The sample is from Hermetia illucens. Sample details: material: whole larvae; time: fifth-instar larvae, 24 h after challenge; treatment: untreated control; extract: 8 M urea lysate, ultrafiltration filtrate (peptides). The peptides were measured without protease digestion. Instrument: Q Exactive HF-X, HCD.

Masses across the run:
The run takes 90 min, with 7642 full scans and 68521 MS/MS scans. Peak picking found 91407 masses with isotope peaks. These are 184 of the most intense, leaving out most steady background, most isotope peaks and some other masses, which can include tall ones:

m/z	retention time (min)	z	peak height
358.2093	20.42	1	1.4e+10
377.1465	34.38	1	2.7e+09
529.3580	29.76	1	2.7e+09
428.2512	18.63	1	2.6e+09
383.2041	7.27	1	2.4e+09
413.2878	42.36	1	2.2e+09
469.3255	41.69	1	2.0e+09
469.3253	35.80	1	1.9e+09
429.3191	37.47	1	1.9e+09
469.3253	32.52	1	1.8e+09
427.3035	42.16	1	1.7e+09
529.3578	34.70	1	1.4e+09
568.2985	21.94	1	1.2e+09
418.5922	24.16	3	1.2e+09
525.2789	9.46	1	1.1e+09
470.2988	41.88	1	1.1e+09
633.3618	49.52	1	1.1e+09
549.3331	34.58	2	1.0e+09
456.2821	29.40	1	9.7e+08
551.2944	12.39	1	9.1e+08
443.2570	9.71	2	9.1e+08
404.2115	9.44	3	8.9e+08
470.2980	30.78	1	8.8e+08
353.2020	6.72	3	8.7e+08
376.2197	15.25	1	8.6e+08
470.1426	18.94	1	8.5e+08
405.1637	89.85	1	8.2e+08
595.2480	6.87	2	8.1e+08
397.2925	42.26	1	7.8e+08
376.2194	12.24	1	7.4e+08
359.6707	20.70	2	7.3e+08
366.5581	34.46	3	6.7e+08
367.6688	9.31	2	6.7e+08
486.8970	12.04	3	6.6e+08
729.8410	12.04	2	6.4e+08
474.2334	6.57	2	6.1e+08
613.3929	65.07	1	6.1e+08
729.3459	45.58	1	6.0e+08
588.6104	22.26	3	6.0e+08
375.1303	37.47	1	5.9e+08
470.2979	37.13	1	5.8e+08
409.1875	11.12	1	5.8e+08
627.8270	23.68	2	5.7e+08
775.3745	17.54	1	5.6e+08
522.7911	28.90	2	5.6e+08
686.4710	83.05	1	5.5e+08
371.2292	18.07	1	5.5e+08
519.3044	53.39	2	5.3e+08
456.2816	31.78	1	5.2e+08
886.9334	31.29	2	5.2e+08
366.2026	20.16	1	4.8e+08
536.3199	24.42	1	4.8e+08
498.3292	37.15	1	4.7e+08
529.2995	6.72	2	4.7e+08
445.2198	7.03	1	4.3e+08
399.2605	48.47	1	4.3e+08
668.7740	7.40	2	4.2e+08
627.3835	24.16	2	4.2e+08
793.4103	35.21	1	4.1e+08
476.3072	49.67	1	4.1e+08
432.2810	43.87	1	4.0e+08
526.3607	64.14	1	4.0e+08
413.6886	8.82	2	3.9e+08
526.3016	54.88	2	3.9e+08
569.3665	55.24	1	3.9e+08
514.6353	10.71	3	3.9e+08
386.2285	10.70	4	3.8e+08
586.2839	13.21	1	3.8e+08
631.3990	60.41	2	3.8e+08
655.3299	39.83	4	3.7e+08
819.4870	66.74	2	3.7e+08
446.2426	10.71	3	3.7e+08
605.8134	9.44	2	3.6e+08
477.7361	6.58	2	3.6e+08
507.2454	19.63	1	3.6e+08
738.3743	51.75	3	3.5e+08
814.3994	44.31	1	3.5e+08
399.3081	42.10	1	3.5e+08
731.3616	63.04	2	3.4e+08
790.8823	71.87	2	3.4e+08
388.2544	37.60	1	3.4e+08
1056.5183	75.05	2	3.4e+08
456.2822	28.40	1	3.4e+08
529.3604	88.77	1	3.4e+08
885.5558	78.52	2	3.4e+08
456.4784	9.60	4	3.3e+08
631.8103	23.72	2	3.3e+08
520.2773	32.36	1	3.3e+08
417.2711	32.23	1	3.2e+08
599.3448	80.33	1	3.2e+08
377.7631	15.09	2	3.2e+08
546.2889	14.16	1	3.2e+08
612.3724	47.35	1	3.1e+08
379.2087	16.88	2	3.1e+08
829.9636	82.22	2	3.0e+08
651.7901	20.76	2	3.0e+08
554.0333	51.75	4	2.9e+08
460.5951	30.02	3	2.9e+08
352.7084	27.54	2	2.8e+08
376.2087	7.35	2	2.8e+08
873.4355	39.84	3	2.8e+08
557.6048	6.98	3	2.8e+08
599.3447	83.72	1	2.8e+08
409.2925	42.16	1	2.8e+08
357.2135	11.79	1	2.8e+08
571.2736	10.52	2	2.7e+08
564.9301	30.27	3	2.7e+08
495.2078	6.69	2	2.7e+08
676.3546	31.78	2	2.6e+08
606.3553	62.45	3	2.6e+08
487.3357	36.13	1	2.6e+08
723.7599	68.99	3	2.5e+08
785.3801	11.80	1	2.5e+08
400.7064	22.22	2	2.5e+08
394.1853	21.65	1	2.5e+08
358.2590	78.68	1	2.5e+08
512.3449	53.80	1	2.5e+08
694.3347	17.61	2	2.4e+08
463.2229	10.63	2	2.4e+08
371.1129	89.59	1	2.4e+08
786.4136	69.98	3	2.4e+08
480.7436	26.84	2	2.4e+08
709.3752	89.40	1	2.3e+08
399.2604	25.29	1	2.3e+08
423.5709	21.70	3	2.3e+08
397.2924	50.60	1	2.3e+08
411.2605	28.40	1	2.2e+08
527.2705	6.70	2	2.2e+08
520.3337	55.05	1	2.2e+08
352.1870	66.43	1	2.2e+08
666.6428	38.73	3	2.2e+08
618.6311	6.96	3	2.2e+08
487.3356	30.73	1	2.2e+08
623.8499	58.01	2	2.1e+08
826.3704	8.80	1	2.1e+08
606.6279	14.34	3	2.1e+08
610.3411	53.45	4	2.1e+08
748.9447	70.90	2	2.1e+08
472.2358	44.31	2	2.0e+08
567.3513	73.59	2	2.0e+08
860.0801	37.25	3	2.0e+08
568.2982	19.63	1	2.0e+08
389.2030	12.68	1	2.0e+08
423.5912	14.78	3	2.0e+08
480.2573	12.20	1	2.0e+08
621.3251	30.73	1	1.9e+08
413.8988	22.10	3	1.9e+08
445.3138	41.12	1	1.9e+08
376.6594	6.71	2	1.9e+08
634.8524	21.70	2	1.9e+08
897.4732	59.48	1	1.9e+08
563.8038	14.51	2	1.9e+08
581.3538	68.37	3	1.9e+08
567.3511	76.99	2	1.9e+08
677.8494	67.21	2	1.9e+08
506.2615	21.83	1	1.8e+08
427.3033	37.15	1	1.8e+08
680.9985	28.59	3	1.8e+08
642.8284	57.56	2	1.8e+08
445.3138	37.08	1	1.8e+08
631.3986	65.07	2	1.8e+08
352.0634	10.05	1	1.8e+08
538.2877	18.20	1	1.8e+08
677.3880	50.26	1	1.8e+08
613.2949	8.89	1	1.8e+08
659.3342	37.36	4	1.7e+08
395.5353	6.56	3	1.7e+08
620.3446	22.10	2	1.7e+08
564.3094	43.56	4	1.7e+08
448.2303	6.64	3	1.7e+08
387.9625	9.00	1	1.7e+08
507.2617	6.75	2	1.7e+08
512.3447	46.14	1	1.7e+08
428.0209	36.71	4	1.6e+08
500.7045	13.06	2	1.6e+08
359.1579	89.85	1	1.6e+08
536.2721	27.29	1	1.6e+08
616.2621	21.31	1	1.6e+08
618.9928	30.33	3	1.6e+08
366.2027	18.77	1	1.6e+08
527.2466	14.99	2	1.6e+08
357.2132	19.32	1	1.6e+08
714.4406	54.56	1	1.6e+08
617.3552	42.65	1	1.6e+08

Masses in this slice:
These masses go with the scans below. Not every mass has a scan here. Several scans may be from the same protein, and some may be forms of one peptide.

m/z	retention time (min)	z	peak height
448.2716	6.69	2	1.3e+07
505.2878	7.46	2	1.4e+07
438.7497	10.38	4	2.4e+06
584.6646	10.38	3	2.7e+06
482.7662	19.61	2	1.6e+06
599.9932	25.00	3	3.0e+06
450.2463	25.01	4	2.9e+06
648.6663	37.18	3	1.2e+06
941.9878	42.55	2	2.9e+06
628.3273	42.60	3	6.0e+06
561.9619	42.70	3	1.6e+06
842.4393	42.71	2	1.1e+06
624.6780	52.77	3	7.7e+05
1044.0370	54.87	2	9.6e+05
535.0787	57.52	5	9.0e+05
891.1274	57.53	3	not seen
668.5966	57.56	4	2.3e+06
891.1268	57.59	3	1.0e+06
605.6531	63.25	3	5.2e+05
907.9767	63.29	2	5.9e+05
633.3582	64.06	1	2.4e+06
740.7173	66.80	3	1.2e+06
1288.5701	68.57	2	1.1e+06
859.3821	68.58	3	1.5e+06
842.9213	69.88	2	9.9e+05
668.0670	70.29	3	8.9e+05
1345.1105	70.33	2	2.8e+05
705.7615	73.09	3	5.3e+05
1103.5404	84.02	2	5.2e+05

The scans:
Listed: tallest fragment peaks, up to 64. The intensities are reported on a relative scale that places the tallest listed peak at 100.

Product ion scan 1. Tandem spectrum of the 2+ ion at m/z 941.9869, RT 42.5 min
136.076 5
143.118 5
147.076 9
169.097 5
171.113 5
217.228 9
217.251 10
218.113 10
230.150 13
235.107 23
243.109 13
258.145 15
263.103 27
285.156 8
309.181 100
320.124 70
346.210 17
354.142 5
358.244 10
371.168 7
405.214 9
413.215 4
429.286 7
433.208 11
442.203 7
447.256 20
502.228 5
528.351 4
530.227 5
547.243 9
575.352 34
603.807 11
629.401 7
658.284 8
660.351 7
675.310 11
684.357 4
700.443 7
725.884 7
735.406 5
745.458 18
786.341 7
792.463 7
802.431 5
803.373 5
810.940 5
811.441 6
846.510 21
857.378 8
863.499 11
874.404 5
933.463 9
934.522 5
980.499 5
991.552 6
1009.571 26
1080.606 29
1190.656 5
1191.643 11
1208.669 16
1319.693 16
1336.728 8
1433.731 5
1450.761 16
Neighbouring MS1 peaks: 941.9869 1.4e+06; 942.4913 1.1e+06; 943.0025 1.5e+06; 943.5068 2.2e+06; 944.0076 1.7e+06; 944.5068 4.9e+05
Peaks accounted for:
136.076 → imm(Y)
143.118 → int. GL-CO
147.076 → y(1)
171.113 → int. GL
218.113 → y(2)
230.150 → int. KT
235.107 → a(2)
243.109 → int. NQ
263.103 → b(2)
285.156 → int. GLN
320.124 → b(3)
346.210 → y(3)
358.244 → int. KTK
371.168 → int. NQQ
405.214 → a(4)
413.215 → int. GLNQ
433.208 → b(4)
442.203 → int. NQQA
447.256 → y(4)
530.227 → b(5)-NH3
547.243 → b(5)
575.352 → y(5)
658.284 → b(6)-NH3
660.351 → y(12)-NH3^2
675.310 → b(6)
725.884 → y(13)^2
745.458 → y(7)
786.341 → b(7)-NH3
802.431 → y(15)-NH3^2
803.373 → b(7)
810.940 → y(15)^2
811.441 → y(15)^2 13C
846.510 → y(8)
857.378 → b(8)-NH3
874.404 → b(8)
933.463 → precursor-NH3^2
991.552 → y(9)-H2O
1009.571 → y(9)
1080.606 → y(10)
1190.656 → y(11)-H2O
1191.643 → y(11)-NH3
1208.669 → y(11)
1319.693 → y(12)-NH3
1336.728 → y(12)
1433.731 → y(13)-NH3
1450.761 → y(13)
Hits:
1. DFGLNQQAYTGIKTKAQ	0.99
Protein: Hemolectin (HERILL_LOCUS4821, A0A7R8UJC9)

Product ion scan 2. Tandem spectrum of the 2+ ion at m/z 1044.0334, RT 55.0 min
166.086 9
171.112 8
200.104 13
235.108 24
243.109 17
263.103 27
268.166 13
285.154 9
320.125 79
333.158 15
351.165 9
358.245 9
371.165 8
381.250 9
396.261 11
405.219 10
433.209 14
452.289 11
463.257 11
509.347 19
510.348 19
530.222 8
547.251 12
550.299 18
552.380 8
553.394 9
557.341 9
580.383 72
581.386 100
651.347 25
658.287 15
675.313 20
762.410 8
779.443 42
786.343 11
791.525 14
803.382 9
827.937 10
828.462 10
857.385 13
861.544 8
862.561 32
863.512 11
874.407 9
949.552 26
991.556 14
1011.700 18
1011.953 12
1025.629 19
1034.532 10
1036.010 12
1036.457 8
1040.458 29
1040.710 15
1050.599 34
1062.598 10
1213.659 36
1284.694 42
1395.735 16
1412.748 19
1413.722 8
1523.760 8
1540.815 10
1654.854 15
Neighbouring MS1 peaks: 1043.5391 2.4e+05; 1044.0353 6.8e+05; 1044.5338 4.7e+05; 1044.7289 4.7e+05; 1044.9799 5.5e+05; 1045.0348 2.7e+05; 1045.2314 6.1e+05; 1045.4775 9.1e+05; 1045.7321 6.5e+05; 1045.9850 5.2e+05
Relative to scan 1, this peptide measures about 204.09 Da heavier. The peaks in common include scan 1's b(2), b(3), b(4), b(5), b(6) and b(8). Shifted by that mass: that scan's y(1) to 351.165 (y(3) here), y(3) to 550.299 (y(5) here), y(4) to 651.347 (y(6) here), y(5) to 779.443 (y(7) here), y(7) to 949.552 (y(9) here).
Peaks accounted for:
166.086 → y(1)
171.112 → int. GL
200.104 → int. QA
235.108 → a(2)
243.109 → int. NQ
263.103 → b(2)
285.154 → int. GLN
320.125 → b(3)
333.158 → y(3)-H2O
351.165 → y(3)
358.245 → int. KTK
433.209 → b(4)
530.222 → b(5)-NH3
547.251 → b(5)
550.299 → y(5)
651.347 → y(6)
658.287 → b(6)-NH3
675.313 → b(6)
762.410 → y(7)-NH3
779.443 → y(7)
786.343 → b(7)-NH3
827.937 → y(15)^2
857.385 → b(8)-NH3
874.407 → b(8)
949.552 → y(9)
1050.599 → y(10)
1213.659 → y(11)
1284.694 → y(12)
1395.735 → y(13)-NH3
1412.748 → y(13)
1540.815 → y(14)
1654.854 → y(15)
Hits:
1. DFGLNQQAYTGIKTKAQGF	0.99
Protein: Hemolectin (HERILL_LOCUS4821, A0A7R8UJC9)

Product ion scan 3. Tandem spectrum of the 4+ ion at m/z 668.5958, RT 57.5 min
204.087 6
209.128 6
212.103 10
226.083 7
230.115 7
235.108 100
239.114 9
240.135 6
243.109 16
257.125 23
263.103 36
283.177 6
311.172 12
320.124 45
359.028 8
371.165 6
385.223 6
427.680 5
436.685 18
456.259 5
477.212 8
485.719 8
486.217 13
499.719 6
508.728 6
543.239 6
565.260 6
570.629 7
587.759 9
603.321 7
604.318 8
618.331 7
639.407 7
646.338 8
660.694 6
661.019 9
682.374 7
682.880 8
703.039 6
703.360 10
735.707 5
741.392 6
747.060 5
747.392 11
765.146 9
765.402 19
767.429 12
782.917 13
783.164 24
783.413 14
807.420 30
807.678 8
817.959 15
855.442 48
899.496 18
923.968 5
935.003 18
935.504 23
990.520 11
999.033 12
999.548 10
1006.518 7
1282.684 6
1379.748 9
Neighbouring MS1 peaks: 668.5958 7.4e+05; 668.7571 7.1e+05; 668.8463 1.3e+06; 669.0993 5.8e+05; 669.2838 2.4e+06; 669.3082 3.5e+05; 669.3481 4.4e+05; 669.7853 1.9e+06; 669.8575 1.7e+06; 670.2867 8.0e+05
Relative to scan 1, the neutral mass is about 788.39 Da heavier. Recurring here: scan 1's b(2) and b(3). Shifted by that mass: scan 1's y(2) to 1006.518 (y(9) here).
Peaks accounted for:
235.108 → a(2)
239.114 → y(2)-H2O
243.109 → int. NQ
257.125 → y(2)
263.103 → b(2)
320.124 → b(3)
371.165 → int. NQQ
385.223 → y(3)
456.259 → y(4)
603.321 → y(5)
618.331 → y(11)^2
682.374 → y(12)^2
682.880 → y(12)^2 13C
747.060 → y(20)^3
747.392 → y(20)^3 13C
767.429 → y(14)^2
807.420 → y(7)
817.959 → y(15)^2
899.496 → y(16)^2
923.968 → b(17)-H2O^2
935.003 → y(17)^2
935.504 → y(17)^2 13C
990.520 → y(18)-NH3^2
999.033 → y(18)^2
1006.518 → y(9)
Hits:
1. DFGLNQQAYTGIKTKAQGFFAKTH	0.99
Protein: Hemolectin (HERILL_LOCUS4821, A0A7R8UJC9)

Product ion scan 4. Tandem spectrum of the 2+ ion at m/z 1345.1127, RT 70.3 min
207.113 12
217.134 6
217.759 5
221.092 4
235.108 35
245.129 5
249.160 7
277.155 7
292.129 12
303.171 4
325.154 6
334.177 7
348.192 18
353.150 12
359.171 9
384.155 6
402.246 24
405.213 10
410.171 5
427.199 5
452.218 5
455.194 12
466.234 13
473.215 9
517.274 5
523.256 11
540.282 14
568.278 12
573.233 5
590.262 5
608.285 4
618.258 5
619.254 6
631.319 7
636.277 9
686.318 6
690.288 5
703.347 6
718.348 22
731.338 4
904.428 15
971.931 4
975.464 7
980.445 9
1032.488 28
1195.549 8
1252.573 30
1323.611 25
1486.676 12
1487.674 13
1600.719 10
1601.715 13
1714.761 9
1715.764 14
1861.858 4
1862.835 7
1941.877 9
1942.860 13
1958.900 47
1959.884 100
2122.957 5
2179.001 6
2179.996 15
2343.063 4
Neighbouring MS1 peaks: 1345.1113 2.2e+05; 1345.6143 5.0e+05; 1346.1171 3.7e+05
Peaks accounted for:
207.113 → a(2)
217.134 → int. PF-CO
221.092 → int. YG
235.108 → b(2)
245.129 → int. PF
249.160 → int. YL-CO
277.155 → int. YL
292.129 → int. YAG
334.177 → int. LYG
348.192 → b(3)
359.171 → int. PFN
384.155 → int. YGY
402.246 → y(3)
455.194 → int. YAGY
473.215 → int. PFNN
517.274 → y(4)
540.282 → a(5)
568.278 → b(5)
631.319 → y(5)
636.277 → int. PFNNY
703.347 → a(6)
718.348 → y(6)
731.338 → b(6)
904.428 → y(7)
975.464 → b(8)
1032.488 → y(9)
1195.549 → y(10)
1252.573 → y(11)
1323.611 → y(12)
1486.676 → y(13)
1487.674 → y(13) 13C
1600.719 → y(14)
1601.715 → y(14) 13C
1714.761 → b(15)
1715.764 → b(15) 13C
1941.877 → y(17)-NH3
1958.900 → y(17)
Hits:
1. AYLYGYPFNNYAGYGAWSNDRNL	0.99
Protein: Uncharacterized protein (HERILL_LOCUS150, A0A7R8YNW6)

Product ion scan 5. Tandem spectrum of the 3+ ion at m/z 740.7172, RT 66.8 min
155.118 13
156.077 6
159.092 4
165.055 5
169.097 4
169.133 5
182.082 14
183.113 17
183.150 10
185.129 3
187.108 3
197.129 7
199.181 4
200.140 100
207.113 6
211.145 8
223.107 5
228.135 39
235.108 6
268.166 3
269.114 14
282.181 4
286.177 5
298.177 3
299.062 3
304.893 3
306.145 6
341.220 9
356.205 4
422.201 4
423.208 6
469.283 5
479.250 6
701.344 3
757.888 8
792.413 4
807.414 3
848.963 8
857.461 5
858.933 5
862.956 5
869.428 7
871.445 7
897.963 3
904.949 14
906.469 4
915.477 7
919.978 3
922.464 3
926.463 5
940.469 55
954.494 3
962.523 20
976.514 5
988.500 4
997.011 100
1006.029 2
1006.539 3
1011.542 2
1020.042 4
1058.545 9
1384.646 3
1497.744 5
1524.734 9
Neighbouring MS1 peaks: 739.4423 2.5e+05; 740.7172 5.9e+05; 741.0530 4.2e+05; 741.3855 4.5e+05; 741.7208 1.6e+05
Peaks accounted for:
159.092 → imm(W)
182.082 → y(1)
183.150 → int. PI-CO
185.129 → int. IA
200.140 → a(2)
211.145 → int. PI
228.135 → b(2)
269.114 → y(2)
298.177 → int. PIS
341.220 → b(3)
356.205 → int. AAGR
479.250 → y(4)
807.414 → b(13)^2
869.428 → y(13)^2
871.445 → b(14)^2
904.949 → y(14)^2
919.978 → b(15)^2
926.463 → y(7)
940.469 → y(15)^2
962.523 → b(9)-NH3
976.514 → b(16)^2
988.500 → y(16)-NH3^2
997.011 → y(16)^2
1020.042 → b(17)^2
1524.734 → y(11)
Hits:
1. NIIAAGRPWWERYQPISY	0.99
Protein: Alpha-amylase (HERILL_LOCUS11494, A0A7R8Z0M7)

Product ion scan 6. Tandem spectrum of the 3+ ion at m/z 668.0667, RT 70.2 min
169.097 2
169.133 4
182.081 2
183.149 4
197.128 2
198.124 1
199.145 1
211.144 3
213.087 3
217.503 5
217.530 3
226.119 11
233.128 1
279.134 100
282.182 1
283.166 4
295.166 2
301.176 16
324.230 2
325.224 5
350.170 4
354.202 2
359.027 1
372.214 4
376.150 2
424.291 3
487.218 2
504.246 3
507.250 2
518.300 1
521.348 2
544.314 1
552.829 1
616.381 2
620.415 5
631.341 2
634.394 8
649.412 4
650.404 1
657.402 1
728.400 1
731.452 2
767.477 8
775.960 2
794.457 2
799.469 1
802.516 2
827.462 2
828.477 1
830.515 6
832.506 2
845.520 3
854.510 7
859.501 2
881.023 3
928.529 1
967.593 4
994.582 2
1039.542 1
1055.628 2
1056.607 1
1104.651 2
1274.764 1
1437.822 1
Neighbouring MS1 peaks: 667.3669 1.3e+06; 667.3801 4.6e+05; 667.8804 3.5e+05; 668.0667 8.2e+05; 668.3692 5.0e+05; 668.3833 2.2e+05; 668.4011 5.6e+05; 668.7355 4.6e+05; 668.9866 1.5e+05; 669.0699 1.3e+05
Peaks accounted for:
518.300 → b(9)^2
544.314 → y(10)-NH3^2
552.829 → y(10)^2
767.477 → y(7)
775.960 → y(14)^2
854.510 → y(8)
881.023 → y(16)^2
967.593 → y(9)
1104.651 → y(10)
1274.764 → y(12)
1437.822 → y(13)
Hits:
1. [+42.0106]-AKPILYGLHLSPPVRSVL	0.90
Protein: GST N-terminal domain-containing protein (HERILL_LOCUS6128, A0A7R8YRR6)

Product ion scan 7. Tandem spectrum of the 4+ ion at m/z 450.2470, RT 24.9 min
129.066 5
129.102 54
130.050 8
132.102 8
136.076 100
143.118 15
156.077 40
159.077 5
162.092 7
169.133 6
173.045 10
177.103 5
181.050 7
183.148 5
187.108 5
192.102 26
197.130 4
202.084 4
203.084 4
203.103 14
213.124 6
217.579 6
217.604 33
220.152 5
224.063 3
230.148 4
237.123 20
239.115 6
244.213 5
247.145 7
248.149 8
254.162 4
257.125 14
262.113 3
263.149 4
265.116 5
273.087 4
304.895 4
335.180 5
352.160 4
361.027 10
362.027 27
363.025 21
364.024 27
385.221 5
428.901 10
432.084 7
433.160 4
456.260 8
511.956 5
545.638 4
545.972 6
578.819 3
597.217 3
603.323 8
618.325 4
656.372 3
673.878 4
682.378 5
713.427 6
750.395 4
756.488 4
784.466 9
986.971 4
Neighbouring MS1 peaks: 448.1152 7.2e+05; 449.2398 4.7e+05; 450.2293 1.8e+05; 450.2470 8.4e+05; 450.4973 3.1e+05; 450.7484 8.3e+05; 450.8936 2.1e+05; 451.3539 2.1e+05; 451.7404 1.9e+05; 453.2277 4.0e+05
Compared with scan 3, the neutral mass is about 873.40 Da lighter. Shared peaks include scan 3's y(2), y(3), y(4), y(5), y(11)^2 and y(12)^2.
Peaks accounted for:
129.066 → y(2)^2
136.076 → imm(Y)
156.077 → y(1)
237.123 → a(2)
239.115 → y(2)-H2O
257.125 → y(2)
265.116 → b(2)
385.221 → y(3)
456.260 → y(4)
511.956 → y(14)^3
545.638 → y(15)^3
545.972 → y(15)^3 13C
603.323 → y(5)
618.325 → y(11)^2
682.378 → y(12)^2
750.395 → y(6)
Hits:
1. YTGIKTKAQGFFAKTH	0.99
Protein: Hemolectin (HERILL_LOCUS4821, A0A7R8UJC9)

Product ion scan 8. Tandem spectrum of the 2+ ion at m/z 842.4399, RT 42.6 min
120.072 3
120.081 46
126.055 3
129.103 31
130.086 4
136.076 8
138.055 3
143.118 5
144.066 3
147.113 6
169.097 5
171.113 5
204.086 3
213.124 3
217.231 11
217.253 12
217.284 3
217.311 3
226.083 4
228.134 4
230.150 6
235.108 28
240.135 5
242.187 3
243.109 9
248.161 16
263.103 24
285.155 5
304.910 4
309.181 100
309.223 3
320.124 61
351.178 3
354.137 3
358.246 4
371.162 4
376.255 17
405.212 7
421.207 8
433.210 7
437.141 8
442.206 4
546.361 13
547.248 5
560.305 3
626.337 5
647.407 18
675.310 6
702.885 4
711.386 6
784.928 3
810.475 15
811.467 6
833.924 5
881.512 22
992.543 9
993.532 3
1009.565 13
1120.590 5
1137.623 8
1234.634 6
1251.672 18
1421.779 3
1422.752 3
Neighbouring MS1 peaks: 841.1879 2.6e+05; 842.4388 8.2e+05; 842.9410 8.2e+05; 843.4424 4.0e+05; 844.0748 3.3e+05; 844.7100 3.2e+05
Relative to scan 1, the neutral mass is about 199.09 Da lighter. Recurring here: scan 1's b(2), b(3), b(4), b(5) and b(6). Moved by the same mass: that scan's y(3) to 147.113 (y(1) here), y(4) to 248.161 (y(2) here), y(5) to 376.255 (y(3) here), y(7) to 546.361 (y(5) here), y(8) to 647.407 (y(6) here).
Peaks accounted for:
120.081 → imm(F)
129.103 → y(1)-H2O
130.086 → y(1)-NH3
136.076 → imm(Y)
143.118 → int. GL-CO
147.113 → y(1)
171.113 → int. GL
228.134 → int. LN
230.150 → y(2)-H2O
235.108 → a(2)
242.187 → int. IK
243.109 → int. NQ
248.161 → y(2)
263.103 → b(2)
285.155 → int. GLN
320.124 → b(3)
358.246 → y(3)-H2O
376.255 → y(3)
405.212 → a(4)
433.210 → b(4)
442.206 → int. NQQA
546.361 → y(5)
547.248 → b(5)
560.305 → y(10)-H2O^2
626.337 → y(11)^2
647.407 → y(6)
675.310 → b(6)
702.885 → y(13)-NH3^2
711.386 → y(13)^2
784.928 → y(14)^2
810.475 → y(7)
833.924 → precursor-NH3^2
881.512 → y(8)
992.543 → y(9)-NH3
1009.565 → y(9)
1120.590 → y(10)-NH3
1137.623 → y(10)
1234.634 → y(11)-NH3
1251.672 → y(11)
1421.779 → y(13)
Hits:
1. DFGLNQQAYTGIKTK	0.99
Protein: Hemolectin (HERILL_LOCUS4821, A0A7R8UJC9)

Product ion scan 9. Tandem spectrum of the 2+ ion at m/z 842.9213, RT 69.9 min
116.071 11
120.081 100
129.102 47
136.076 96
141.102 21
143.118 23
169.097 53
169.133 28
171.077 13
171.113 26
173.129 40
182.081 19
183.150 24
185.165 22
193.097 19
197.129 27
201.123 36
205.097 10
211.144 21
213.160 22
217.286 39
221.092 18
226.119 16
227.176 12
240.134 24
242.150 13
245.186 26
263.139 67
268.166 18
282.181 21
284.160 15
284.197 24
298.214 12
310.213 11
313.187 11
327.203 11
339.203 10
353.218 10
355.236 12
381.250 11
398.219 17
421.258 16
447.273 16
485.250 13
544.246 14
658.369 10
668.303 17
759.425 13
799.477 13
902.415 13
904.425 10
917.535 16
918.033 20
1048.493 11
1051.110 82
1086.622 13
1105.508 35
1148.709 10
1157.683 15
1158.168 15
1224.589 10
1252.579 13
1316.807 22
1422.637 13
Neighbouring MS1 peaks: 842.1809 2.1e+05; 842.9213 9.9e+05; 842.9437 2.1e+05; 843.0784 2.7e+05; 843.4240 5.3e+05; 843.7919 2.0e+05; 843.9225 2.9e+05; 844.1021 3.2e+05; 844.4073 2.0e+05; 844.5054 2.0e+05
Peaks accounted for:
120.081 → imm(F)
227.176 → y(2)-H2O
245.186 → y(2)
398.219 → b(3)
485.250 → b(4)
544.246 → b(12)-H2O^2
668.303 → b(14)-H2O^2
904.425 → b(9)
1048.493 → b(11)
1105.508 → b(12)
1224.589 → a(13)
1252.579 → b(13)
1422.637 → b(15)-H2O
Hits:
1. IFHSFGGGTGSGFTSLL	0.90
Protein: Tubulin alpha chain (HERILL_LOCUS11239, A0A7R8UX34)

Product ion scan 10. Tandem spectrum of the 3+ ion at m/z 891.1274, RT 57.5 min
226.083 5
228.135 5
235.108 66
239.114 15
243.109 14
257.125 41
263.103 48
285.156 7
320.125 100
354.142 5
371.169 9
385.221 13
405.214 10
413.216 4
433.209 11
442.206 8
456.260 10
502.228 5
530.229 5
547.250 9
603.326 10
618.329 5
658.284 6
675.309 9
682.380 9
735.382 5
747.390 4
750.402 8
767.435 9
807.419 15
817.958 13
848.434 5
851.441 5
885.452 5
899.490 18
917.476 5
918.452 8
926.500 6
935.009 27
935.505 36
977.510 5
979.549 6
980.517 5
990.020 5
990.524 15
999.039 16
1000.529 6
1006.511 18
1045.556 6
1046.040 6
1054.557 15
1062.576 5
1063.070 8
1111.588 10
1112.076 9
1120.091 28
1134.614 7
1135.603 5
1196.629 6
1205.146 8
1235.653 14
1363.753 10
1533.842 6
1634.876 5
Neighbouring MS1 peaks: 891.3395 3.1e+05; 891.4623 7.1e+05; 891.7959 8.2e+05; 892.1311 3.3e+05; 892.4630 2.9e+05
Same neutral mass as scan 3, in a different charge state and at about the same time. Shared peaks include that scan's y(9), y(11)^2, y(12)^2, y(14)^2, y(15)^2, y(16)^2, y(17)^2 and y(18)^2.
Peaks accounted for:
228.135 → int. LN
235.108 → a(2)
239.114 → y(2)-H2O
243.109 → int. NQ
257.125 → y(2)
263.103 → b(2)
285.156 → int. GLN
320.125 → b(3)
371.169 → int. NQQ
385.221 → y(3)
405.214 → a(4)
413.216 → int. GLNQ
433.209 → b(4)
442.206 → int. NQQA
456.260 → y(4)
530.229 → b(5)-NH3
547.250 → b(5)
603.326 → y(5)
618.329 → y(11)^2
658.284 → b(6)-NH3
675.309 → b(6)
682.380 → y(12)^2
750.402 → y(6)
767.435 → y(14)^2
807.419 → y(7)
817.958 → y(15)^2
885.452 → precursor-NH3^3
899.490 → y(16)^2
917.476 → y(8)-H2O
918.452 → y(8)-NH3
926.500 → y(17)-NH3^2
935.009 → y(17)^2
935.505 → y(17)^2 13C
990.020 → y(18)-H2O^2
990.524 → y(18)-NH3^2
999.039 → y(18)^2
1006.511 → y(9)
1054.557 → y(19)-NH3^2
1063.070 → y(19)^2
1111.588 → y(20)-NH3^2
1120.091 → y(20)^2
1134.614 → y(10)
1196.629 → y(22)-NH3^2
1205.146 → y(22)^2
1235.653 → y(11)
1363.753 → y(12)
1533.842 → y(14)
Hits:
1. DFGLNQQAYTGIKTKAQGFFAKTH	0.99
Protein: Hemolectin (HERILL_LOCUS4821, A0A7R8UJC9)

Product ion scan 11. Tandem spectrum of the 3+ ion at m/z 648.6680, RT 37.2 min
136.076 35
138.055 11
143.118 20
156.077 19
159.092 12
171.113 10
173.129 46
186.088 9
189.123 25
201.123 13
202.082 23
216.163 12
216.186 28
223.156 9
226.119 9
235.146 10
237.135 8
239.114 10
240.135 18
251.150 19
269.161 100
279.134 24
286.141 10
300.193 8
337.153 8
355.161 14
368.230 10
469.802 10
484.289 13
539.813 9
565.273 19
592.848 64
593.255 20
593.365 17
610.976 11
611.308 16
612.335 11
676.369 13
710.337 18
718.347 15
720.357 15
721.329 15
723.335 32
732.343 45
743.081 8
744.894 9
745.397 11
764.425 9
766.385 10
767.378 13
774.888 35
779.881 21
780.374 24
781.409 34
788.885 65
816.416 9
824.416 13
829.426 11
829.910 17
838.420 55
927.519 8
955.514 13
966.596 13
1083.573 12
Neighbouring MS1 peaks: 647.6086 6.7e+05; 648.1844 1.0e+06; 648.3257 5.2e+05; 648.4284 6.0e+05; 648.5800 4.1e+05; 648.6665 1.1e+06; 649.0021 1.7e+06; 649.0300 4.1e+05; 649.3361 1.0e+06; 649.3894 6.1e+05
Peaks accounted for:
159.092 → imm(W)
240.135 → b(2)
251.150 → y(2)-H2O
269.161 → y(2)
337.153 → b(3)-H2O
355.161 → b(3)
368.230 → y(3)
612.335 → y(10)^2
676.369 → y(11)^2
721.329 → b(6)
723.335 → b(12)-H2O^2
732.343 → b(12)^2
744.894 → y(12)^2
745.397 → y(12)^2 13C
779.881 → b(13)-H2O^2
780.374 → b(13)-NH3^2
788.885 → b(13)^2
829.910 → b(14)-NH3^2
838.420 → b(14)^2
Hits:
1. [-17.0265]-QKDTHQWANRNTIVHL	0.99
Protein: Alpha-amylase (HERILL_LOCUS11494, A0A7R8Z0M7)

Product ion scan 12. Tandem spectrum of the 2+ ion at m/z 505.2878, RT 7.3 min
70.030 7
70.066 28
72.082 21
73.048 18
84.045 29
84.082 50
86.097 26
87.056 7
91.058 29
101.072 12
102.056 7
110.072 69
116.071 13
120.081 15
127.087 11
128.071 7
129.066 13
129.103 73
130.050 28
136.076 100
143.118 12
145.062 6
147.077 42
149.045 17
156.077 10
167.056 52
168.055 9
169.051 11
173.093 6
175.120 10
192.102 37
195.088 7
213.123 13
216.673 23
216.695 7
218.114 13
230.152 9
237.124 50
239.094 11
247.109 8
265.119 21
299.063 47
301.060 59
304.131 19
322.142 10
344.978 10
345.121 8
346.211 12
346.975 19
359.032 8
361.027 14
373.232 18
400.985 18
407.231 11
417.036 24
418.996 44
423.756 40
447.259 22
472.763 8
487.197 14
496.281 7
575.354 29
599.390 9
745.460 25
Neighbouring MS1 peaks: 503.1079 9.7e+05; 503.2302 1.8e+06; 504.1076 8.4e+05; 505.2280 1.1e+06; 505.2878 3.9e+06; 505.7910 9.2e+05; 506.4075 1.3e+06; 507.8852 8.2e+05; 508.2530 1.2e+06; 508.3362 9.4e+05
Against scan 1, the neutral mass is about 873.40 Da lighter. The peaks in common include scan 1's y(1), y(2), y(3), y(4), y(5) and y(7).
Peaks accounted for:
84.045 → imm(Q-NH3)
84.082 → imm(K-NH3)
86.097 → imm(L/I)
101.072 → imm(Q)
129.066 → y(1)-H2O
130.050 → y(1)-NH3
136.076 → imm(Y)
147.077 → y(1)
218.114 → y(2)
237.124 → a(2)
247.109 → b(2)-H2O
265.119 → b(2)
304.131 → b(3)-H2O
322.142 → b(3)
346.211 → y(3)
373.232 → y(7)^2
423.756 → y(8)^2
447.259 → y(4)
496.281 → precursor-H2O^2
575.354 → y(5)
745.460 → y(7)
Hits:
1. YTGIKTKAQ	0.99
Protein: Hemolectin (HERILL_LOCUS4821, A0A7R8UJC9)

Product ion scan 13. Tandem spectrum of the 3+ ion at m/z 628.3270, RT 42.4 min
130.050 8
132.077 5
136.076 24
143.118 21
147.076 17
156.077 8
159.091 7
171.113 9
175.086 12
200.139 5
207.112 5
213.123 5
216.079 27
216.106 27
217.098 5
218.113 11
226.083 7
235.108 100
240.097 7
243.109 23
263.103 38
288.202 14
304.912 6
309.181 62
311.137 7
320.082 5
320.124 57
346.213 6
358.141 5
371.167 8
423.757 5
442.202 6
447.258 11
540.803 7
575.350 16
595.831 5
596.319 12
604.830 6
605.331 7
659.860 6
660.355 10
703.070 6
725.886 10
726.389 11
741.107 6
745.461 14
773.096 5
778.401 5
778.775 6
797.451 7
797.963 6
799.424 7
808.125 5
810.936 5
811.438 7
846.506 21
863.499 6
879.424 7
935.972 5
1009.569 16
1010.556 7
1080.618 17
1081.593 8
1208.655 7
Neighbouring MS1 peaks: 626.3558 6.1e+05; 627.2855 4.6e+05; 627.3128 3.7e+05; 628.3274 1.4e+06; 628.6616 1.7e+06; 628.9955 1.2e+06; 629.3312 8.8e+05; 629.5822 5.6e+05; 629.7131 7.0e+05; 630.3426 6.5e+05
Same neutral mass as scan 1, at another charge and at about the same time. Shared peaks include scan 1's y(5), y(7), y(8), y(9), y(10), y(11), y(13)^2 and y(15)^2.
Peaks accounted for:
130.050 → y(1)-NH3
136.076 → imm(Y)
143.118 → int. GL-CO
147.076 → y(1)
171.113 → int. GL
200.139 → int. KA
218.113 → y(2)
235.108 → a(2)
243.109 → int. NQ
263.103 → b(2)
320.124 → b(3)
346.213 → y(3)
371.167 → int. NQQ
423.757 → y(8)^2
442.202 → int. NQQA
447.258 → y(4)
540.803 → y(10)^2
575.350 → y(5)
595.831 → y(11)-H2O^2
596.319 → y(11)-NH3^2
604.830 → y(11)^2
605.331 → y(11)^2 13C
659.860 → y(12)-H2O^2
660.355 → y(12)-NH3^2
725.886 → y(13)^2
726.389 → y(13)^2 13C
745.461 → y(7)
810.936 → y(15)^2
811.438 → y(15)^2 13C
846.506 → y(8)
1009.569 → y(9)
1080.618 → y(10)
1208.655 → y(11)
Hits:
1. DFGLNQQAYTGIKTKAQ	0.99
Protein: Hemolectin (HERILL_LOCUS4821, A0A7R8UJC9)

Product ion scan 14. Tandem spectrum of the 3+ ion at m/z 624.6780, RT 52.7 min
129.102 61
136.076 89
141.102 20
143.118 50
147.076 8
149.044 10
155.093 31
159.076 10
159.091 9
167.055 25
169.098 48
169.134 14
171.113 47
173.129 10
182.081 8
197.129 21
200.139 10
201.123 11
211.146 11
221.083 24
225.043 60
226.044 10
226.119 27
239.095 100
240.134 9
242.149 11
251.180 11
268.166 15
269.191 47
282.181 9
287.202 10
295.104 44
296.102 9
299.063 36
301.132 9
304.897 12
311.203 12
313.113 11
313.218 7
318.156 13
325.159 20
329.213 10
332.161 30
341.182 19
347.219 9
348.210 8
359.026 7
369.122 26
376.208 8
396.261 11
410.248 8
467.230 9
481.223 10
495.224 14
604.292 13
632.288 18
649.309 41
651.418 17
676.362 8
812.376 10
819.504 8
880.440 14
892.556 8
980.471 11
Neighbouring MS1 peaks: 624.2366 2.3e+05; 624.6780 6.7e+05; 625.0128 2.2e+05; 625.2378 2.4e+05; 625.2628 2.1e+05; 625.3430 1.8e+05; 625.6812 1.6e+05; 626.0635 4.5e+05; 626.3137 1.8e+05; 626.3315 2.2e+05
Peaks accounted for:
136.076 → imm(Y)
143.118 → a(2)
155.093 → y(1)
171.113 → b(2)
240.134 → int. AAP
242.149 → b(3)
268.166 → int. APV
282.181 → int. IAP
318.156 → y(2)
325.159 → y(5)^2
332.161 → int. PAY
396.261 → int. PVAK
481.223 → y(3)
495.224 → int. YPAY
649.309 → y(5)
812.376 → y(6)
892.556 → b(10)
980.471 → y(8)
Hits:
1. GIAPVAKIAAPAYPAYYH-[-0.9840]	0.90
Protein: Cuticle protein (HERILL_LOCUS6313, A0A7R8YS33)

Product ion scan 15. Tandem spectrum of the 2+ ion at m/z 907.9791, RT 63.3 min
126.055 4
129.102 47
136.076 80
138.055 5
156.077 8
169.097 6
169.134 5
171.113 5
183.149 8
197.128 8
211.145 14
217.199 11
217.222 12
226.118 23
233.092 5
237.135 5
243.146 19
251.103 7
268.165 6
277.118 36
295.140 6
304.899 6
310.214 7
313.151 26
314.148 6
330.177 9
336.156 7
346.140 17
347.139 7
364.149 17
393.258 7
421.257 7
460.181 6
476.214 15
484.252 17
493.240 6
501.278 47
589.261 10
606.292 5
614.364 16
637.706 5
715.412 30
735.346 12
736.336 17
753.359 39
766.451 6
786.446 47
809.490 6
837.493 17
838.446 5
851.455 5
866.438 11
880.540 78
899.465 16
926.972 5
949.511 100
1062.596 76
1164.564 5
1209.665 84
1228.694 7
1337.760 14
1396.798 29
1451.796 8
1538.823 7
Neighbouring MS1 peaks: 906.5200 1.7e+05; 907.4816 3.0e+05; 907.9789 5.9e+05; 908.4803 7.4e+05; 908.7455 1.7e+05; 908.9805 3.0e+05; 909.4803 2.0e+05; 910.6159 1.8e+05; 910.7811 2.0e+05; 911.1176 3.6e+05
Peaks accounted for:
136.076 → imm(Y)
183.149 → int. LP-CO
211.145 → int. LP
233.092 → int. YS-H2O
243.146 → int. NK
251.103 → int. YS
277.118 → b(2)
330.177 → int. SNK
336.156 → a(3)
346.140 → b(3)-H2O
364.149 → b(3)
460.181 → b(4)-H2O
484.252 → y(4)-NH3
493.240 → int. YSNK
501.278 → y(4)
589.261 → b(5)-NH3
606.292 → b(5)
614.364 → y(5)
715.412 → y(6)
735.346 → b(6)-H2O
736.336 → b(6)-NH3
753.359 → b(6)
786.446 → y(7)
838.446 → a(7)
851.455 → y(14)^2
866.438 → b(7)
899.465 → precursor-NH3^2
949.511 → y(8)
1062.596 → y(9)
1209.665 → y(10)
1337.760 → y(11)
1451.796 → y(12)
1538.823 → y(13)
Hits:
1. [+42.0106]-AYSNKFIYATLPRTQ	0.99
Protein: Actin-interacting protein 1 (HERILL_LOCUS5759, A0A7R8ULB8)

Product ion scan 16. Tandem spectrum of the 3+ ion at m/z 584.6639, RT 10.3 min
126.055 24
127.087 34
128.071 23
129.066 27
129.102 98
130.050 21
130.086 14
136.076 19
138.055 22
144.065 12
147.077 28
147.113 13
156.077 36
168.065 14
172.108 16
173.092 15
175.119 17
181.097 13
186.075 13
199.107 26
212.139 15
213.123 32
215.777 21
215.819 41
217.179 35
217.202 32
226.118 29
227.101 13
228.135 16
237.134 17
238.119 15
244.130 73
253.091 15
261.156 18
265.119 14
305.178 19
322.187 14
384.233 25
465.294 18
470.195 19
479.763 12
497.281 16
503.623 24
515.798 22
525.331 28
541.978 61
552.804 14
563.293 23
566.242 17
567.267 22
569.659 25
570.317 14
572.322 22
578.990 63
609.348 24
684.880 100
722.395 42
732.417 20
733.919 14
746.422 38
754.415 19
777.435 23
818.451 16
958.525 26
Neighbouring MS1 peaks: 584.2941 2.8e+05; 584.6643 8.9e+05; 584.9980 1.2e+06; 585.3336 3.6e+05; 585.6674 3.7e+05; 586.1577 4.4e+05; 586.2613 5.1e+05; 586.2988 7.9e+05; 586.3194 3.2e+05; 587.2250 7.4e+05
Peaks accounted for:
129.066 → y(1)-H2O
130.050 → y(1)-NH3
147.077 → y(1)
226.118 → y(2)-H2O
227.101 → y(2)-NH3
228.135 → b(2)
244.130 → y(2)
305.178 → b(5)^2
384.233 → b(3)
479.763 → y(8)-NH3^2
497.281 → y(4)
515.798 → b(9)^2
572.322 → y(10)^2
578.990 → precursor-NH3^3
609.348 → b(5)
684.880 → y(12)^2
722.395 → y(6)
746.422 → b(13)-NH3^2
754.415 → y(13)-NH3^2
777.435 → b(7)
818.451 → y(14)-NH3^2
958.525 → y(8)-NH3
Hits:
1. VQRPQPAPRPQPRPQ	0.99
Protein: Uncharacterized protein (HERILL_LOCUS13820, A0A7R8V277)

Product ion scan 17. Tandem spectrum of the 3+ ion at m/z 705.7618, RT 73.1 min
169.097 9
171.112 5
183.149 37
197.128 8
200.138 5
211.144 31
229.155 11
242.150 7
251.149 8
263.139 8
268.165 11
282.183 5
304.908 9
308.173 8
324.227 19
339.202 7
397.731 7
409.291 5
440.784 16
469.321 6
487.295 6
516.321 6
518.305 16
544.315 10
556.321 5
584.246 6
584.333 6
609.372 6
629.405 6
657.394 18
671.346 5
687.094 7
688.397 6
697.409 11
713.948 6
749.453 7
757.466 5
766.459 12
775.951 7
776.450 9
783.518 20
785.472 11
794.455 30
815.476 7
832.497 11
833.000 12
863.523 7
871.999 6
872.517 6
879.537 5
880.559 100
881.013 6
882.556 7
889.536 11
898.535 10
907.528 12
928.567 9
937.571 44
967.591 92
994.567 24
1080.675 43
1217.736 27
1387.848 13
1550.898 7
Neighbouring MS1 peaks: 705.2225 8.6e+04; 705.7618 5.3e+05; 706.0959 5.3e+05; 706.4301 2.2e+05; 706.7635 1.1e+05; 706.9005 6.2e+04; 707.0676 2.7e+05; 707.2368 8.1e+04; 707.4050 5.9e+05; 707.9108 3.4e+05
Against scan 6, this peptide measures about 113.09 Da heavier. Shared peaks include scan 6's b(9)^2. Shifted by that mass, divided by the ion's charge: scan 6's y(7) to 880.559 (y(8) here), y(8) to 967.591 (y(9) here), y(9) to 1080.675 (y(10) here), y(10) to 1217.736 (y(11) here), y(10)^2 to 609.372 (y(11)^2 here).
Peaks accounted for:
171.112 → int. GL
183.149 → int. PI-CO
197.128 → int. PV
211.144 → int. PI
242.150 → b(2)
251.149 → int. LH
308.173 → int. GLH
324.227 → int. PIL
339.202 → b(3)
440.784 → y(8)^2
518.305 → b(9)^2
544.315 → int. PILYG
609.372 → y(11)^2
657.394 → y(12)-NH3^2
775.951 → y(14)^2
776.450 → y(14)^2 13C
783.518 → y(7)
832.497 → y(15)^2
833.000 → y(15)^2 13C
863.523 → y(8)-NH3
880.559 → y(8)
898.535 → b(8)
928.567 → y(17)-H2O^2
937.571 → y(17)^2
967.591 → y(9)
1080.675 → y(10)
1217.736 → y(11)
1387.848 → y(13)
1550.898 → y(14)
Hits:
1. [+42.0106]-AKPILYGLHLSPPVRSVLL	0.98
Protein: GST N-terminal domain-containing protein (HERILL_LOCUS6128, A0A7R8YRR6)

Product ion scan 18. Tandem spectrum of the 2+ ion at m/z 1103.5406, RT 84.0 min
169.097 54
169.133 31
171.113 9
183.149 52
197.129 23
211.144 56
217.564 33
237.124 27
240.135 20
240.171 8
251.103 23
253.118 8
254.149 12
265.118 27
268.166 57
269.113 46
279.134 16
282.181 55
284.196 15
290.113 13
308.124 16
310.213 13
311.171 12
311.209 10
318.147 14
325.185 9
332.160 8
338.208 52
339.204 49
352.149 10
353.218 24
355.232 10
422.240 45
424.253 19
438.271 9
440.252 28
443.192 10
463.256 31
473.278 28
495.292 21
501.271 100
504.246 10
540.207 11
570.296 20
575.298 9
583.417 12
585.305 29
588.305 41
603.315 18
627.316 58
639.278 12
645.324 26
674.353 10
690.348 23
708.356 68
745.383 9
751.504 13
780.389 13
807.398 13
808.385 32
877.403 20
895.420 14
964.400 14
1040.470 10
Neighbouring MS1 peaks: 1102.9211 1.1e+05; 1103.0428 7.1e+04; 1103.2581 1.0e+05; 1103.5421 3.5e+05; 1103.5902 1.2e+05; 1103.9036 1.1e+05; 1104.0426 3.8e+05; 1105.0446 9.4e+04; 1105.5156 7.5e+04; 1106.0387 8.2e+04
Peaks accounted for: no ion series assigned
Hits: no reliable match

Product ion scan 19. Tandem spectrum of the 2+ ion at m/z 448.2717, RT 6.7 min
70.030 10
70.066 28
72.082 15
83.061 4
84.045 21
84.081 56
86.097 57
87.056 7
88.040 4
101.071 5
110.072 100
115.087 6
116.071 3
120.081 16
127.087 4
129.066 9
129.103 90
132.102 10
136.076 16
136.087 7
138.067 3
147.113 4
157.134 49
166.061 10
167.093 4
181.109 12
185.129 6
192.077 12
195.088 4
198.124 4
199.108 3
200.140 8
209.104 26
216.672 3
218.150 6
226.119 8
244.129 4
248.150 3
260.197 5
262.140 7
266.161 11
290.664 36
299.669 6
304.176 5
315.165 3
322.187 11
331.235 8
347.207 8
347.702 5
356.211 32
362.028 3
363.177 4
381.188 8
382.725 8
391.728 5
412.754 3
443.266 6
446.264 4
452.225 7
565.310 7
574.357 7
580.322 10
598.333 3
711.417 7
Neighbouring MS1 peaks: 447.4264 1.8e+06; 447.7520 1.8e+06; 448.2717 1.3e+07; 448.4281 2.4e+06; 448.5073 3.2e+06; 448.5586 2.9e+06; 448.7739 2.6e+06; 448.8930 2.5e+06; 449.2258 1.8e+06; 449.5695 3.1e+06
Peaks accounted for:
84.081 → imm(K-NH3)
86.097 → imm(L/I)
88.040 → imm(D)
110.072 → imm(H)
132.102 → y(1)
157.134 → a(2)
185.129 → b(2)
260.197 → y(2)
304.176 → b(3)-H2O
315.165 → int. KDA
322.187 → b(3)
331.235 → y(3)
347.207 → y(6)-H2O^2
347.702 → y(6)-NH3^2
356.211 → y(6)^2
381.188 → int. HKD
382.725 → b(7)^2
412.754 → y(7)^2
446.264 → y(4)
452.225 → int. HKDA
565.310 → b(5)
574.357 → y(5)
711.417 → y(6)
Hits:
1. AIHKDAKL	0.98
Protein: Alpha-amylase (HERILL_LOCUS11494, A0A7R8Z0M7)

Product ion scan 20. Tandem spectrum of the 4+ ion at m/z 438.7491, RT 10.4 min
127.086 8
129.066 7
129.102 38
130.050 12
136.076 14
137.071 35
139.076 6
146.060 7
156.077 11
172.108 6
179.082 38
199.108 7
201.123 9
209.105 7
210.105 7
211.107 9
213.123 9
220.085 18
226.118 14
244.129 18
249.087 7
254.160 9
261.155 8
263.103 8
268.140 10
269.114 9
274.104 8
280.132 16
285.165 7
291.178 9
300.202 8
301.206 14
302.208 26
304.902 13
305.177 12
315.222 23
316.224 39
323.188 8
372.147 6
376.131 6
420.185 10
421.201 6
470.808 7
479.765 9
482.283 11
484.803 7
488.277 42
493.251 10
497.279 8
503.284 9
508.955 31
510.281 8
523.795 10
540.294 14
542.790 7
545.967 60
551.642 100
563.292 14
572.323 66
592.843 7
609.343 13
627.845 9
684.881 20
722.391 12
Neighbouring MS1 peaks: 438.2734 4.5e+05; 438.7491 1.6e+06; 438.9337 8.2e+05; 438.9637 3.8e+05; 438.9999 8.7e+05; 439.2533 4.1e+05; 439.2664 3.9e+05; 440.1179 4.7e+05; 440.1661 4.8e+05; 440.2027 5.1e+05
Same neutral mass as scan 16, at another charge and at about the same time. Recurring here: that scan's b(5), b(5)^2, y(2), y(4), y(6), y(10)^2 and y(12)^2.
Peaks accounted for:
129.066 → y(1)-H2O
130.050 → y(1)-NH3
211.107 → b(2)-NH3
226.118 → y(2)-H2O
244.129 → y(2)
305.177 → b(5)^2
479.765 → y(8)-NH3^2
488.277 → y(8)^2
497.279 → y(4)
508.955 → y(13)^3
510.281 → int. QRPQ
523.795 → y(9)^2
551.642 → y(14)^3
572.323 → y(10)^2
609.343 → b(5)
684.881 → y(12)^2
722.391 → y(6)
Hits:
1. VQRPQPAPRPQPRPQ	0.99
Protein: Uncharacterized protein (HERILL_LOCUS13820, A0A7R8V277)

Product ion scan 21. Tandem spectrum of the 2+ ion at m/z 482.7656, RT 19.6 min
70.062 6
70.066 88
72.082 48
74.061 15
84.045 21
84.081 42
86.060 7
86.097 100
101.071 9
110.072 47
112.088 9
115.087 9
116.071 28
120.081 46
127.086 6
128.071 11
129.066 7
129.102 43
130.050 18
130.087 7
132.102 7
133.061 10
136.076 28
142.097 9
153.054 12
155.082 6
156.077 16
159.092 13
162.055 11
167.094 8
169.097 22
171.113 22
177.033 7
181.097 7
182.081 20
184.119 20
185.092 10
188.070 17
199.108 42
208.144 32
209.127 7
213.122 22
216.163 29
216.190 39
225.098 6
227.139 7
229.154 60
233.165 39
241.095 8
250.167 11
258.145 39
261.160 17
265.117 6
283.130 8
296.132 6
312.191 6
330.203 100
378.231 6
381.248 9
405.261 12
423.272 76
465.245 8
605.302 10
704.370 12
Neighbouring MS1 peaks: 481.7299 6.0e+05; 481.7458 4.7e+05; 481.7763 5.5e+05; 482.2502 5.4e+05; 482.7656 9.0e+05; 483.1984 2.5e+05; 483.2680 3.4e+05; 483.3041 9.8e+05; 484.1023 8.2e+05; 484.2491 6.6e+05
Peaks accounted for: no ion series assigned
Hits: no reliable match

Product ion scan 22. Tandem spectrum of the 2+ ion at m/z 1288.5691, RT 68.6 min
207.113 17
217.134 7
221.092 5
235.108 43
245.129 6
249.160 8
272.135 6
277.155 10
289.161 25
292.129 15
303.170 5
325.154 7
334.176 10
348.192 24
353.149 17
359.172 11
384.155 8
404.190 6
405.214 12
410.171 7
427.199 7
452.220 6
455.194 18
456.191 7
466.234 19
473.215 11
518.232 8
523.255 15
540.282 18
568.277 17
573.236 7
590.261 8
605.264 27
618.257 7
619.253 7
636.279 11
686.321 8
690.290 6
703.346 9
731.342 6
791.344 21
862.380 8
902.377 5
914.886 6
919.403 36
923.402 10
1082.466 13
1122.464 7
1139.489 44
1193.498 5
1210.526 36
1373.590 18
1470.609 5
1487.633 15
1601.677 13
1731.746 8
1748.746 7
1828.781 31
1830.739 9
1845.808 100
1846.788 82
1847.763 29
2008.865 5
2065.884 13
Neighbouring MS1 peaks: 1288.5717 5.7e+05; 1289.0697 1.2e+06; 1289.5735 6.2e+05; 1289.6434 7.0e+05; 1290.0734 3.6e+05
Compared with scan 4, this peptide measures about 113.09 Da lighter. The peaks in common include scan 4's b(2), b(3), b(5) and b(6). Moved by the same mass: scan 4's y(3) to 289.161 (y(2) here), y(4) to 404.190 (y(3) here), y(5) to 518.232 (y(4) here), y(6) to 605.264 (y(5) here), y(7) to 791.344 (y(6) here).
Peaks accounted for:
207.113 → a(2)
217.134 → int. PF-CO
221.092 → int. YG
235.108 → b(2)
245.129 → int. PF
249.160 → int. YL-CO
272.135 → y(2)-NH3
277.155 → int. YL
289.161 → y(2)
292.129 → int. YAG
334.176 → int. LYG
348.192 → b(3)
359.172 → int. PFN
384.155 → int. YGY
404.190 → y(3)
455.194 → int. YAGY
473.215 → int. PFNN
518.232 → y(4)
540.282 → a(5)
568.277 → b(5)
605.264 → y(5)
636.279 → int. PFNNY
703.346 → a(6)
731.342 → b(6)
791.344 → y(6)
862.380 → y(7)
902.377 → y(8)-NH3
914.886 → y(16)-NH3^2
919.403 → y(8)
923.402 → y(16)^2
1082.466 → y(9)
1122.464 → y(10)-NH3
1139.489 → y(10)
1193.498 → y(11)-NH3
1210.526 → y(11)
1373.590 → y(12)
1470.609 → y(13)-NH3
1487.633 → y(13)
1601.677 → y(14)
1748.746 → y(15)
1828.781 → y(16)-NH3
1845.808 → y(16)
2008.865 → y(17)
2065.884 → y(18)
Hits:
1. AYLYGYPFNNYAGYGAWSNDRN	0.99
Protein: Uncharacterized protein (HERILL_LOCUS150, A0A7R8YNW6)

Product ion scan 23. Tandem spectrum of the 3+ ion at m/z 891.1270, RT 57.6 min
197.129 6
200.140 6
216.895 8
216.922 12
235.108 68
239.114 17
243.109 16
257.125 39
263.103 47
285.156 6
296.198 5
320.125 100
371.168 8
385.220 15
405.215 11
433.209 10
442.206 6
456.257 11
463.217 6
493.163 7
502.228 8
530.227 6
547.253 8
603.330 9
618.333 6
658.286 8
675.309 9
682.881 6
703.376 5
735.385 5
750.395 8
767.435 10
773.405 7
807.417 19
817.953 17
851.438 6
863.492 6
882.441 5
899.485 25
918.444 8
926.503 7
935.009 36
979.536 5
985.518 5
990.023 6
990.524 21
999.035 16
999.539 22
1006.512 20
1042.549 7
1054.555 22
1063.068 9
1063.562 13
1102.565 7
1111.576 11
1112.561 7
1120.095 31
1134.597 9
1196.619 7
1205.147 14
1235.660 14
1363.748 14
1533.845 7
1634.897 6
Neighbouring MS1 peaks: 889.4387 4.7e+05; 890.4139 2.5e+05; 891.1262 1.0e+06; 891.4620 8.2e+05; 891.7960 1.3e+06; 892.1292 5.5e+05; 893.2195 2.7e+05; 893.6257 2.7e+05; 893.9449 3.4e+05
Same precursor as scan 10 and at about the same time. Recurring here: that scan's y(14)^2, y(15)^2, y(16)^2, y(17)^2, y(18)^2, y(19)^2, y(20)^2 and y(22)^2.
Peaks accounted for:
200.140 → int. KA
235.108 → a(2)
239.114 → y(2)-H2O
243.109 → int. NQ
257.125 → y(2)
263.103 → b(2)
285.156 → int. GLN
320.125 → b(3)
371.168 → int. NQQ
385.220 → y(3)
405.215 → a(4)
433.209 → b(4)
442.206 → int. NQQA
456.257 → y(4)
530.227 → b(5)-NH3
547.253 → b(5)
603.330 → y(5)
618.333 → y(11)^2
658.286 → b(6)-NH3
675.309 → b(6)
750.395 → y(6)
767.435 → y(14)^2
807.417 → y(7)
817.953 → y(15)^2
899.485 → y(16)^2
918.444 → y(8)-NH3
926.503 → y(17)-NH3^2
935.009 → y(17)^2
990.023 → y(18)-H2O^2
990.524 → y(18)-NH3^2
999.035 → y(18)^2
999.539 → y(18)^2 13C
1006.512 → y(9)
1054.555 → y(19)-NH3^2
1063.068 → y(19)^2
1063.562 → y(19)^2 13C
1111.576 → y(20)-NH3^2
1120.095 → y(20)^2
1134.597 → y(10)
1196.619 → y(22)-NH3^2
1205.147 → y(22)^2
1235.660 → y(11)
1363.748 → y(12)
1533.845 → y(14)
1634.897 → y(15)
Hits:
1. DFGLNQQAYTGIKTKAQGFFAKTH	0.99
Protein: Hemolectin (HERILL_LOCUS4821, A0A7R8UJC9)

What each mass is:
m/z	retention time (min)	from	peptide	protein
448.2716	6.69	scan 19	AIHKDAKL	Alpha-amylase (A0A7R8Z0M7)
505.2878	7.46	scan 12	YTGIKTKAQ	Hemolectin (A0A7R8UJC9)
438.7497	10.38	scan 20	VQRPQPAPRPQPRPQ	Uncharacterized protein (A0A7R8V277)
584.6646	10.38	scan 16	VQRPQPAPRPQPRPQ	Uncharacterized protein (A0A7R8V277)
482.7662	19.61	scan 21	unlabelled	-
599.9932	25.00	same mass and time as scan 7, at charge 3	YTGIKTKAQGFFAKTH	Hemolectin (A0A7R8UJC9)
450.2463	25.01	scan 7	YTGIKTKAQGFFAKTH	Hemolectin (A0A7R8UJC9)
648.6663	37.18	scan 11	[-17.0265]-QKDTHQWANRNTIVHL	Alpha-amylase (A0A7R8Z0M7)
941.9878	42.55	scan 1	DFGLNQQAYTGIKTKAQ	Hemolectin (A0A7R8UJC9)
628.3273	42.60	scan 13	DFGLNQQAYTGIKTKAQ	Hemolectin (A0A7R8UJC9)
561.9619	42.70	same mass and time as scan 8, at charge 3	DFGLNQQAYTGIKTK	Hemolectin (A0A7R8UJC9)
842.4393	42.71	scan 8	DFGLNQQAYTGIKTK	Hemolectin (A0A7R8UJC9)
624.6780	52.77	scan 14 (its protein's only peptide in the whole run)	GIAPVAKIAAPAYPAYYH-[-0.9840]	Cuticle protein (A0A7R8YS33) (rests on one peptide)
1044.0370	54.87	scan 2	DFGLNQQAYTGIKTKAQGF	Hemolectin (A0A7R8UJC9)
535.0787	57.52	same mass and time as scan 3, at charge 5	DFGLNQQAYTGIKTKAQGFFAKTH	Hemolectin (A0A7R8UJC9)
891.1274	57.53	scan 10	DFGLNQQAYTGIKTKAQGFFAKTH	Hemolectin (A0A7R8UJC9)
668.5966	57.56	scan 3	DFGLNQQAYTGIKTKAQGFFAKTH	Hemolectin (A0A7R8UJC9)
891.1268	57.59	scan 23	DFGLNQQAYTGIKTKAQGFFAKTH	Hemolectin (A0A7R8UJC9)
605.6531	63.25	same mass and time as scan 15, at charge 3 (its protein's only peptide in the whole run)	[+42.0106]-AYSNKFIYATLPRTQ	Actin-interacting protein 1 (A0A7R8ULB8) (rests on one peptide)
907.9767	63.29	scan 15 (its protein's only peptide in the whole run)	[+42.0106]-AYSNKFIYATLPRTQ	Actin-interacting protein 1 (A0A7R8ULB8) (rests on one peptide)
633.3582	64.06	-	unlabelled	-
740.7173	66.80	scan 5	NIIAAGRPWWERYQPISY	Alpha-amylase (A0A7R8Z0M7)
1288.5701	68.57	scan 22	AYLYGYPFNNYAGYGAWSNDRN	Uncharacterized protein (A0A7R8YNW6)
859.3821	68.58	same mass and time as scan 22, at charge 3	AYLYGYPFNNYAGYGAWSNDRN	Uncharacterized protein (A0A7R8YNW6)
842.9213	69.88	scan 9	IFHSFGGGTGSGFTSLL	Tubulin alpha chain (A0A7R8UX34)
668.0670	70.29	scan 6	[+42.0106]-AKPILYGLHLSPPVRSVL	GST N-terminal domain-containing protein (A0A7R8YRR6)
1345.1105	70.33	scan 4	AYLYGYPFNNYAGYGAWSNDRNL	Uncharacterized protein (A0A7R8YNW6)
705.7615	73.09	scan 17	[+42.0106]-AKPILYGLHLSPPVRSVLL	GST N-terminal domain-containing protein (A0A7R8YRR6)
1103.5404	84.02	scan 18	unlabelled	-

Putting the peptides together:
- Scans 1, 2, 3, 7, 8, 10, 12, 13 and 23: 6 peptides of Hemolectin (HERILL_LOCUS4821, A0A7R8UJC9). These scans cover residues 19-42 of its 1120 residues.
- Scans 4 and 22: 2 peptides of Uncharacterized protein (HERILL_LOCUS150, A0A7R8YNW6). These scans cover residues 138-160 of its 188 residues.
- Scans 5, 11 and 19: 3 peptides of Alpha-amylase (HERILL_LOCUS11494, A0A7R8Z0M7). These scans cover residues 19-34, 66-83 and 484-491 of its 491 residues.
- Scans 6 and 17: 2 peptides of GST N-terminal domain-containing protein (HERILL_LOCUS6128, A0A7R8YRR6). These scans cover residues 2-20 of its 197 residues.